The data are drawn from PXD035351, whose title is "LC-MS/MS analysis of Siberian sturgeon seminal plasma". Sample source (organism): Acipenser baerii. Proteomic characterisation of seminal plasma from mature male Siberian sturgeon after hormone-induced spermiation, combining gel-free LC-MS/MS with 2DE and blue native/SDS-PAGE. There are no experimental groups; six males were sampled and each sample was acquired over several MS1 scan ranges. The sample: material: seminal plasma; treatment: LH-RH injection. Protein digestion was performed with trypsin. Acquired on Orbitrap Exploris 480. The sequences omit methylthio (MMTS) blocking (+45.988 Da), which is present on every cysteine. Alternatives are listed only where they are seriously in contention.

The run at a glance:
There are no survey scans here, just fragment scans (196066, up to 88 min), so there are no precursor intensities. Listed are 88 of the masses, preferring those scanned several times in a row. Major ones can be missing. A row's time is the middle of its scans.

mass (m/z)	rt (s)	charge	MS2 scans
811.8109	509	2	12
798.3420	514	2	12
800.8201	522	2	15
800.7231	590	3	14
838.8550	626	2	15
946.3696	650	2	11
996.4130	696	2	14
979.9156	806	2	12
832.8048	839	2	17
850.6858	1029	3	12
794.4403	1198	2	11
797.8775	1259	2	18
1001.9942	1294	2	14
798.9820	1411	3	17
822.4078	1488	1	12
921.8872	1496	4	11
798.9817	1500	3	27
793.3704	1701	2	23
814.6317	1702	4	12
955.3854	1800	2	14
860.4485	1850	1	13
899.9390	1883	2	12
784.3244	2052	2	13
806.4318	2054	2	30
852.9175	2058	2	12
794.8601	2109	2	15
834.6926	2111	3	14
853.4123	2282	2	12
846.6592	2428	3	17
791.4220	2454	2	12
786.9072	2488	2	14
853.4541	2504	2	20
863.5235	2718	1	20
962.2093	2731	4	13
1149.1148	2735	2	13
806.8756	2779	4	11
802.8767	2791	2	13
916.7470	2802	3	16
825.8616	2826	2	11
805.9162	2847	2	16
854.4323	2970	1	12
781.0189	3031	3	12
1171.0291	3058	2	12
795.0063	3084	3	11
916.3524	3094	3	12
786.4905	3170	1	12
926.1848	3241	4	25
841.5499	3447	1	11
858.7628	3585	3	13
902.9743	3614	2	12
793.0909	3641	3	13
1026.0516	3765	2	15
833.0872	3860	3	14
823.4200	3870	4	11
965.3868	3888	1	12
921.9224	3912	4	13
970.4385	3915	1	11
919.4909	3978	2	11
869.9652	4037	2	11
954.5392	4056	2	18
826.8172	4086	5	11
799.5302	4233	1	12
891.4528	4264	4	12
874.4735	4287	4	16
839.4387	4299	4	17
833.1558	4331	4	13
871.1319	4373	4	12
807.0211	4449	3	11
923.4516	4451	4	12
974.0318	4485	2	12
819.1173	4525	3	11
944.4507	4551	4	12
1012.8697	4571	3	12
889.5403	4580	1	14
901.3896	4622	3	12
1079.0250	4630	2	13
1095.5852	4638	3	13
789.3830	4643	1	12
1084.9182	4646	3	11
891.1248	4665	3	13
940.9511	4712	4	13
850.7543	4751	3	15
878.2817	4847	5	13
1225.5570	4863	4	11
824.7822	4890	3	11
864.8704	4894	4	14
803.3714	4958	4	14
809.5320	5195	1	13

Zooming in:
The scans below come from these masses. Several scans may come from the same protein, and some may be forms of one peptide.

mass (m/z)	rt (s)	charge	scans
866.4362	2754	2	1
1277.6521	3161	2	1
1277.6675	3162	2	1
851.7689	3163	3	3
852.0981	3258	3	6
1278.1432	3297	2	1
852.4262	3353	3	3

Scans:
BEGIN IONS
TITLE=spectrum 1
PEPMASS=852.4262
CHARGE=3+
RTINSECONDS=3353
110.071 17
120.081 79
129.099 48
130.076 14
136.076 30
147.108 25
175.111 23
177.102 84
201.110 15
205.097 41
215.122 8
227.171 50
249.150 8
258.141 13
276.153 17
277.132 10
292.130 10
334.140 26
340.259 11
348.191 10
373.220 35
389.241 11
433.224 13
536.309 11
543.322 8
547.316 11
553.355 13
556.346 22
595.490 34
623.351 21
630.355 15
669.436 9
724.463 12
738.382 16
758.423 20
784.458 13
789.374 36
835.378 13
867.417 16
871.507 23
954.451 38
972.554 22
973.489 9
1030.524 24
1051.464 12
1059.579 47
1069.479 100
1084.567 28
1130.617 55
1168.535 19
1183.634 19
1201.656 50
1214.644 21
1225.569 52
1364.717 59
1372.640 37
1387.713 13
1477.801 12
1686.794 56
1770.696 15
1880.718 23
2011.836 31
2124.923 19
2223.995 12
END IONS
Top hit: LKQIDVSN(deam)GQVFGVN(deam)SEDSIFTR, probability 0.80 / LKQIDVSNGQ(deam)VFGVN(deam)SEDSIFTR, probability 0.10
Source protein: Fish-egg lectin-like isoform X2 (AOXY_G27236, A0AAD8CRQ7, Acipenser oxyrinchus)
Fragment ions under the best match: y9 at 1069.479 | Imm-F at 120.081 | y11 at 1225.569 | y8 at 954.451 | y12 at 1372.640 | b10 at 1084.567 | y5 at 623.351 | y10 at 1168.535 | b11 at 1183.634 | y7 at 867.417 | y6 at 738.382 | y2-NH3++ at 130.076 | b13 at 1387.713 | b7 at 784.458 | y9-H2O at 1051.464 | internal SIF at 348.191

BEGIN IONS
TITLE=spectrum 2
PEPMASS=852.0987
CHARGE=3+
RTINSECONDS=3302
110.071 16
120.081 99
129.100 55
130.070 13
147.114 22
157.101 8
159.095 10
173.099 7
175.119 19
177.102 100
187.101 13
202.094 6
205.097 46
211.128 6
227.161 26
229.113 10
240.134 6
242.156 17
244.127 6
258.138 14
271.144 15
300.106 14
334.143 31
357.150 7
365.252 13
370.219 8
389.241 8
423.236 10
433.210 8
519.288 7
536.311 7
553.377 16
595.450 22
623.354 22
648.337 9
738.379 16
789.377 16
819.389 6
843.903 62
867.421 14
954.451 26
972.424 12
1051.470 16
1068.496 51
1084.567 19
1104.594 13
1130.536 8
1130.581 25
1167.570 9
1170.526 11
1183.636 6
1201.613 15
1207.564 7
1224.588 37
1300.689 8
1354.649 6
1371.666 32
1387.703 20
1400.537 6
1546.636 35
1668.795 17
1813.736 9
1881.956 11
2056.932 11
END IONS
Top hit: LKQIDVSN(deam)GQVFGVNSEDSIFTR, probability 0.80 / LKQ(deam)IDVSNGQVFGVNSEDSIFTR, probability 0.10 / LKQIDVSNGQ(deam)VFGVNSEDSIFTR, probability 0.05
Source protein: Fish-egg lectin-like isoform X2 (AOXY_G27236, A0AAD8CRQ7, Acipenser oxyrinchus)
Fragment ions under the best match: Imm-F at 120.081 | y9 at 1068.496 | y11 at 1224.588 | y12 at 1371.666 | y8 at 954.451 | y5 at 623.354 | y1 at 175.119 | b10 at 1084.567 | y6 at 738.379 | y9-NH3 at 1051.470 | y7 at 867.421 | y3 at 423.236 | y10 at 1167.570 | y4-NH3 at 519.288 | y11-NH3 at 1207.564 | b11 at 1183.636

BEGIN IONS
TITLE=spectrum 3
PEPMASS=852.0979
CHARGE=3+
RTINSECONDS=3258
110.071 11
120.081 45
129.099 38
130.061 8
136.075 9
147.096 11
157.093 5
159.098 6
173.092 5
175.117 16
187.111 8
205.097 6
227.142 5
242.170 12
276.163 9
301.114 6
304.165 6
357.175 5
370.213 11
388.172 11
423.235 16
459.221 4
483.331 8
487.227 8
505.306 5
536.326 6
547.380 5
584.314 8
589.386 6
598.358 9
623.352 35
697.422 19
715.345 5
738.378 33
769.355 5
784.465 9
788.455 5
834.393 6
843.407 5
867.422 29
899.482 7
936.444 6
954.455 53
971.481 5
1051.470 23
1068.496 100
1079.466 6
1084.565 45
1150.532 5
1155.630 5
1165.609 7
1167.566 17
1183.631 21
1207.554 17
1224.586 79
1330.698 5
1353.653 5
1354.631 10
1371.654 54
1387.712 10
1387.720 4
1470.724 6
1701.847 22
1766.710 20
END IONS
Top hit: LKQIDVSN(deam)GQVFGVNSEDSIFTR, probability 0.98
Source protein: Fish-egg lectin-like isoform X2 (AOXY_G27236, A0AAD8CRQ7, Acipenser oxyrinchus)
Fragment ions: y9 at 1068.496 | y11 at 1224.586 | y12 at 1371.654 | y8 at 954.455 | b10 at 1084.565 | Imm-F at 120.081 | y5 at 623.352 | y6 at 738.378 | y7 at 867.422 | y9-NH3 at 1051.470 | b11 at 1183.631 | b6 at 697.422 | y11-NH3 at 1207.554 | y10 at 1167.566 | y1 at 175.117 | y3 at 423.235 | b4++ at 242.170 | y12-NH3 at 1354.631 | y2 at 276.163 | b5 at 598.358 | b7 at 784.465 | b4 at 483.331 | b8 at 899.482 | internal VFG at 304.165 | internal N(deam)GQ at 301.114 | internal FG at 205.097 | y8-H2O at 936.444 | y13 at 1470.724 | internal QID at 357.175 | b12 at 1330.698 | y10-NH3 at 1150.532 | y12-H2O at 1353.653 | a11 at 1155.630 | b13 at 1387.720

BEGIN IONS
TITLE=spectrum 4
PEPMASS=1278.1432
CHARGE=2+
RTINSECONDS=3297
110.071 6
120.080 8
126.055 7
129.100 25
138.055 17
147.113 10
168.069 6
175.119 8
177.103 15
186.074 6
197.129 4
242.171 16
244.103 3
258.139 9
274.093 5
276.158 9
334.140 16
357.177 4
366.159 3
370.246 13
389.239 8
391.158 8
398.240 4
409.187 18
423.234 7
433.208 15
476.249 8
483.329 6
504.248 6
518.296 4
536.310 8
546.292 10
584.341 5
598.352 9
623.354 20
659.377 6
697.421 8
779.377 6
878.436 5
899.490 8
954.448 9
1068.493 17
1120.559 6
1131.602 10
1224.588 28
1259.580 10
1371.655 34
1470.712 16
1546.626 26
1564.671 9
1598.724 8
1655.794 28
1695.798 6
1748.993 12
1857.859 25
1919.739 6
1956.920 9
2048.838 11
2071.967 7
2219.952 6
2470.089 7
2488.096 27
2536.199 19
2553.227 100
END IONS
Top hit: LKQIDVSN(deam)GQVFGVNSEDSIFTR with an M+1 precursor, probability 0.90
Source protein: Fish-egg lectin-like isoform X2 (AOXY_G27236, A0AAD8CRQ7, Acipenser oxyrinchus)
Fragment ions: y12 at 1371.655 | y11 at 1224.588 | y15 at 1655.794 | y17 at 1857.859 | y5 at 623.354 | y9 at 1068.493 | y13 at 1470.712 | b3 at 370.246 | y18 at 1956.920 | b5 at 598.352 | y8 at 954.448 | y1 at 175.119 | y4 at 536.310 | b6 at 697.421 | Imm-F at 120.080 | b8 at 899.490 | y19 at 2071.967 | y3 at 423.234 | b4 at 483.329 | internal QID at 357.177

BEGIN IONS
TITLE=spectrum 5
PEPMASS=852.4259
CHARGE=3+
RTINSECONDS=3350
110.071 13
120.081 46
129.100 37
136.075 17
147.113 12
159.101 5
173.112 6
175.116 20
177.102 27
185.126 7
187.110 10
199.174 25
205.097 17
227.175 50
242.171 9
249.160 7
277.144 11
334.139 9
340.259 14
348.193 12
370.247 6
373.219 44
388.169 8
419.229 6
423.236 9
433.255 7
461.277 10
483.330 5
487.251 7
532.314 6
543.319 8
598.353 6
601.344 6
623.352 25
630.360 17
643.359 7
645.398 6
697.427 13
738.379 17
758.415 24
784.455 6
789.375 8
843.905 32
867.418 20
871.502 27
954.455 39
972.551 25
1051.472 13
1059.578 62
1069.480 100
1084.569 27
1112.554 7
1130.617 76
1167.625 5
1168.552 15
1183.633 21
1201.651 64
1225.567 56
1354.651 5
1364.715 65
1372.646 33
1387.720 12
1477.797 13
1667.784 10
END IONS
Relative to scan 3, the neutral mass is about 0.98 Da heavier. The peaks in common include scan 3's b11, b13, y1, y3, y5, y6, y7 and y8. Moved by the same mass: scan 3's y9 to 1069.480, y10 to 1168.552, y11 to 1225.567, y12 to 1372.646.
Top hit: LKQIDVSN(deam)GQVFGVN(deam)SEDSIFTR, probability 0.85 / LKQIDVSNGQ(deam)VFGVN(deam)SEDSIFTR, probability 0.10
Source protein: Fish-egg lectin-like isoform X2 (AOXY_G27236, A0AAD8CRQ7, Acipenser oxyrinchus)
Fragment ions under the best match: y9 at 1069.480 | y11 at 1225.567 | Imm-F at 120.081 | y8 at 954.455 | y12 at 1372.646 | b10 at 1084.569 | y5 at 623.352 | b11 at 1183.633 | y1 at 175.116 | y7 at 867.418 | y6 at 738.379 | y10 at 1168.552 | b6 at 697.427 | y9-H2O at 1051.472 | b13 at 1387.720 | internal SIF at 348.193 | b4++ at 242.171 | y3 at 423.236 | b7 at 784.455 | b3 at 370.247 | b5 at 598.353 | b4 at 483.330

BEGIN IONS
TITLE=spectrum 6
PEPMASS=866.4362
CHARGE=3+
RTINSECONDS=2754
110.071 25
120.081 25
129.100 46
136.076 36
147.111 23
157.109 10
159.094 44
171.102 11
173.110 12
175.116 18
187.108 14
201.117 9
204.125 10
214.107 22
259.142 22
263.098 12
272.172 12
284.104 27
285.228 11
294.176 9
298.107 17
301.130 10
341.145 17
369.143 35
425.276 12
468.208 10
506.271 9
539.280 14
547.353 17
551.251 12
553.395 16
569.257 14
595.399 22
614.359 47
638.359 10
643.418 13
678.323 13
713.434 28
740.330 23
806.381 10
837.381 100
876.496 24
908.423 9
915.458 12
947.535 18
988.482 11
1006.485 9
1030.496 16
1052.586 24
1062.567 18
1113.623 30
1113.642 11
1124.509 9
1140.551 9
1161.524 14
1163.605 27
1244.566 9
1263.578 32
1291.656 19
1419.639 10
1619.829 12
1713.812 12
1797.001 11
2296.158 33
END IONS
Top hit: WNPDTNHIQSIQTDAYVGSVVPR, probability 0.90
Source protein: Regucalcin (EOD39_15638, A0A444V7S6, Acipenser ruthenus)
Fragment ions: y6 at 614.359 | Imm-W at 159.094 | Imm-Y at 136.076 | y7 at 713.434 | b2-NH3 at 284.104 | y11 at 1163.605 | Imm-H at 110.071 | y8 at 876.496 | y12 at 1291.656 | y9 at 947.535 | y10 at 1062.567 | y1 at 175.116 | internal PDTNHI at 678.323 | y2 at 272.172 | y15 at 1619.829 | b2 at 301.130 | y1-H2O at 157.109 | y21-NH3++ at 1140.551

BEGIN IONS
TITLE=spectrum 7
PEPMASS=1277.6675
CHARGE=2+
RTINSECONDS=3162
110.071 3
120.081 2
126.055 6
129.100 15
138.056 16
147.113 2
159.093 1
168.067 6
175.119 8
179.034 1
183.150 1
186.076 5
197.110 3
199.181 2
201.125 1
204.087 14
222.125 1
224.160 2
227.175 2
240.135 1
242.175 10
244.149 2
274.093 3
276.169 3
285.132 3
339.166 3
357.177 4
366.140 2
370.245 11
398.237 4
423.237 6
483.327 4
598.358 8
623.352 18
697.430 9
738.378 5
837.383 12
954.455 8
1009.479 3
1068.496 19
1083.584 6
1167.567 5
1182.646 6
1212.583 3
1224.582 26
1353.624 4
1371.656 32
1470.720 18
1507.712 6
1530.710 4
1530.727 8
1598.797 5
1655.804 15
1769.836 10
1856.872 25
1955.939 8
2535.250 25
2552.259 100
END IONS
Top hit: LKQIDVSNGQVFGVNSEDSIFTR with an M+1 precursor, probability 0.90
Source protein: Fish-egg lectin-like isoform X2 (AOXY_G27236, A0AAD8CRQ7, Acipenser oxyrinchus)
Fragment ions: y12 at 1371.656 | y11 at 1224.582 | y17 at 1856.872 | y9 at 1068.496 | y5 at 623.352 | y13 at 1470.720 | y15 at 1655.804 | b3 at 370.245 | y16 at 1769.836 | b6 at 697.430 | y1 at 175.119 | y8 at 954.455 | b5 at 598.358 | y18 at 1955.939 | b11 at 1182.646 | y3 at 423.237 | b10 at 1083.584 | y6 at 738.378 | y14 at 1598.797 | y10 at 1167.567 | b4 at 483.327 | y12-H2O at 1353.624 | internal QID at 357.177 | y2 at 276.169 | b19++ at 1009.479 | Imm-F at 120.081 | internal SI at 201.125

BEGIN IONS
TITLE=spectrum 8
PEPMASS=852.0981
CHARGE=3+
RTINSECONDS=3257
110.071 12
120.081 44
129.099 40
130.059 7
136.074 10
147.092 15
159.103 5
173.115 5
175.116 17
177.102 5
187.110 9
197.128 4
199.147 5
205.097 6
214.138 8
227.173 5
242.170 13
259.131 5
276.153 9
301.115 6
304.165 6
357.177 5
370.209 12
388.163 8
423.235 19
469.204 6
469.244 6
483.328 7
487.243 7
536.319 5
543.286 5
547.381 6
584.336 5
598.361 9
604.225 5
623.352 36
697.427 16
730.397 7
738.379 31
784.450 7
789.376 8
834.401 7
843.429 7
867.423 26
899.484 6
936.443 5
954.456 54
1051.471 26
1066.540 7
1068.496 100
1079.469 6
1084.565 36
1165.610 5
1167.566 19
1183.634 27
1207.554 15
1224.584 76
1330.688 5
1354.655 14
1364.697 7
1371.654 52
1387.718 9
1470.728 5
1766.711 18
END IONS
Same precursor as scan 3 and at about the same time. Shared peaks include scan 3's y6, y7, y8, y9, y10, y11, y12 and y13.
Top hit: LKQIDVSN(deam)GQVFGVNSEDSIFTR, probability 0.98
Source protein: Fish-egg lectin-like isoform X2 (AOXY_G27236, A0AAD8CRQ7, Acipenser oxyrinchus)
Fragment ions: y9 at 1068.496 | y11 at 1224.584 | y8 at 954.456 | y12 at 1371.654 | Imm-F at 120.081 | y5 at 623.352 | b10 at 1084.565 | y6 at 738.379 | b11 at 1183.634 | y9-NH3 at 1051.471 | y7 at 867.423 | y3 at 423.235 | y10 at 1167.566 | y1 at 175.116 | b6 at 697.427 | y11-NH3 at 1207.554 | b4++ at 242.170 | internal VS at 187.110 | b13 at 1387.718 | b5 at 598.361 | b4 at 483.328 | b7 at 784.450 | b20++ at 1066.540 | internal FG at 205.097 | internal VFG at 304.165 | b8 at 899.484 | internal N(deam)GQ at 301.115 | internal QID at 357.177 | b12 at 1330.688 | y4 at 536.319 | y8-H2O at 936.443 | b11-H2O at 1165.610 | internal FG-CO at 177.102 | y13 at 1470.728

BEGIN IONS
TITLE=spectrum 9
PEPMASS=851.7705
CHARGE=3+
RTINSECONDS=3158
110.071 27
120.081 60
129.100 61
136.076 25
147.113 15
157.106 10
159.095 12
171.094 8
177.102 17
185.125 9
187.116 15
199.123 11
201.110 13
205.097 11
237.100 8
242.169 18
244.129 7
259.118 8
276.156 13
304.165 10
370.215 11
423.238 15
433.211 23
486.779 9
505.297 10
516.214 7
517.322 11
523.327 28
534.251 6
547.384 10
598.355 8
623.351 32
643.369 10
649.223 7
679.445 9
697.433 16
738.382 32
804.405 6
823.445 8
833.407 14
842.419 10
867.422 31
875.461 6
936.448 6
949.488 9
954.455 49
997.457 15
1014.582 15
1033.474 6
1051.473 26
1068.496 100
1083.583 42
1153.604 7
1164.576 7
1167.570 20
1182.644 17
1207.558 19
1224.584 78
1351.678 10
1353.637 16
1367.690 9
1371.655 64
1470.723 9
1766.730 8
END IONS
Relative to scan 3, this peptide measures about 0.98 Da lighter. Shared peaks include scan 3's y6, y7, y8, y9, y10, y11, y12 and y13. Shifted by that mass: that scan's b10 to 1083.583, b11 to 1182.644.
Top hit: LKQIDVSNGQVFGVNSEDSIFTR, probability 0.99
Source protein: Fish-egg lectin-like isoform X2 (AOXY_G27236, A0AAD8CRQ7, Acipenser oxyrinchus)
Fragment ions: y9 at 1068.496 | y11 at 1224.584 | y12 at 1371.655 | Imm-F at 120.081 | y8 at 954.455 | b10 at 1083.583 | y5 at 623.351 | y6 at 738.382 | y7 at 867.422 | y9-NH3 at 1051.473 | y10 at 1167.570 | y11-NH3 at 1207.558 | b4++ at 242.169 | internal FG-CO at 177.102 | b11 at 1182.644 | b6 at 697.433 | y12-H2O at 1353.637 | y3 at 423.238 | internal FG at 205.097 | internal VFG at 304.165 | y13 at 1470.723 | b5 at 598.355 | y8-H2O at 936.448

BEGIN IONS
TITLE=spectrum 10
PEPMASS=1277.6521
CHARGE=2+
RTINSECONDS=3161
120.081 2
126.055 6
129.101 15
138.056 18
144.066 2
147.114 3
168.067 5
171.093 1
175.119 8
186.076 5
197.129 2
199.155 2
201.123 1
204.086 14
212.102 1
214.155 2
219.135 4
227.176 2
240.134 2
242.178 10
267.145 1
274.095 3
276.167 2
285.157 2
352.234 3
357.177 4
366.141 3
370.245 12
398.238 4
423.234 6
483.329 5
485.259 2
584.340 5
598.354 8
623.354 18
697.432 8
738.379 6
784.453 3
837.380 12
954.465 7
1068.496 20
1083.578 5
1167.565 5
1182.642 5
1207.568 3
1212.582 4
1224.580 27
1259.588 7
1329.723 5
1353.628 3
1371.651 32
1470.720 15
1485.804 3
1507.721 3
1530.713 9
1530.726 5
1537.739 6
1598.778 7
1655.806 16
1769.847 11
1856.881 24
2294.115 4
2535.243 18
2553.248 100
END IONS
Top hit: LKQIDVSNGQVFGVNSEDSIFTR with an M+1 precursor, probability 0.99
Source protein: Fish-egg lectin-like isoform X2 (AOXY_G27236, A0AAD8CRQ7, Acipenser oxyrinchus)
Fragment ions: y12 at 1371.651 | y11 at 1224.580 | y17 at 1856.881 | y9 at 1068.496 | y5 at 623.354 | y15 at 1655.806 | y13 at 1470.720 | b3 at 370.245 | y16 at 1769.847 | b5 at 598.354 | y1 at 175.119 | b6 at 697.432 | y8 at 954.465 | y14 at 1598.778 | y3 at 423.234 | y6 at 738.379 | y10 at 1167.565 | b10 at 1083.578 | b11 at 1182.642 | b4 at 483.329 | b12 at 1329.723 | y21-H2O at 2294.115 | internal QID at 357.177 | y12-H2O at 1353.628 | b7 at 784.453 | b14 at 1485.804 | b3-H2O at 352.234 | y11-NH3 at 1207.568 | y2 at 276.167 | Imm-F at 120.081 | internal GQV at 285.157 | internal SI at 201.123

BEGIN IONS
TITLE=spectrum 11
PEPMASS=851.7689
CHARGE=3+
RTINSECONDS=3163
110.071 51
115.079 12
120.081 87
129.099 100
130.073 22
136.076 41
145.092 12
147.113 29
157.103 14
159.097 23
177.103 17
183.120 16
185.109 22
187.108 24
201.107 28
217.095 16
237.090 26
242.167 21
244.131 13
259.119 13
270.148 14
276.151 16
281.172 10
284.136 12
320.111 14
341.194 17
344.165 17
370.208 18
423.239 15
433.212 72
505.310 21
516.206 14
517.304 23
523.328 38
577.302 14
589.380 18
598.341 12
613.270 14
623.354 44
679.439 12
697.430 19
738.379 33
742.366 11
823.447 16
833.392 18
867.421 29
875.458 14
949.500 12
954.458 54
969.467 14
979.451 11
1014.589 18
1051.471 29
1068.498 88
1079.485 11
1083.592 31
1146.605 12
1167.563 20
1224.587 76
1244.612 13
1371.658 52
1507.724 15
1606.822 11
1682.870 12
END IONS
The same precursor as scan 9 and at about the same time. The peaks in common include that scan's y5, y6, y7, y8, y9, y10, y11 and y12.
Top hit: LKQIDVSNGQVFGVNSEDSIFTR, probability 0.99
Source protein: Fish-egg lectin-like isoform X2 (AOXY_G27236, A0AAD8CRQ7, Acipenser oxyrinchus)
Fragment ions: y9 at 1068.498 | Imm-F at 120.081 | y11 at 1224.587 | y8 at 954.458 | y12 at 1371.658 | y5 at 623.354 | y6 at 738.379 | b10 at 1083.592 | y9-NH3 at 1051.471 | y7 at 867.421 | y2-NH3++ at 130.073 | b4++ at 242.167 | y10 at 1167.563 | b6 at 697.430 | y3 at 423.239 | y18-H2O++ at 969.467

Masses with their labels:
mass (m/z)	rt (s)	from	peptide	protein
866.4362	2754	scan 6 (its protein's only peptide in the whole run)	WNPDTNHIQSIQTDAYVGSVVPR	Regucalcin (A0A444V7S6) (rests on one peptide)
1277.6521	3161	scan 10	LKQIDVSNGQVFGVNSEDSIFTR with an M+1 precursor	Fish-egg lectin-like isoform X2 (A0AAD8CRQ7)
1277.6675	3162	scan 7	LKQIDVSNGQVFGVNSEDSIFTR with an M+1 precursor	Fish-egg lectin-like isoform X2 (A0AAD8CRQ7)
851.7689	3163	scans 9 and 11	LKQIDVSNGQVFGVNSEDSIFTR	Fish-egg lectin-like isoform X2 (A0AAD8CRQ7)
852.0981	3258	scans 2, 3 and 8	LKQIDVSN(deam)GQVFGVNSEDSIFTR	Fish-egg lectin-like isoform X2 (A0AAD8CRQ7)
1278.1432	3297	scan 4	LKQIDVSN(deam)GQVFGVNSEDSIFTR with an M+1 precursor	Fish-egg lectin-like isoform X2 (A0AAD8CRQ7)
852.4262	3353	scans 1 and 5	LKQIDVSN(deam)GQVFGVN(deam)SEDSIFTR (site uncertain)	Fish-egg lectin-like isoform X2 (A0AAD8CRQ7)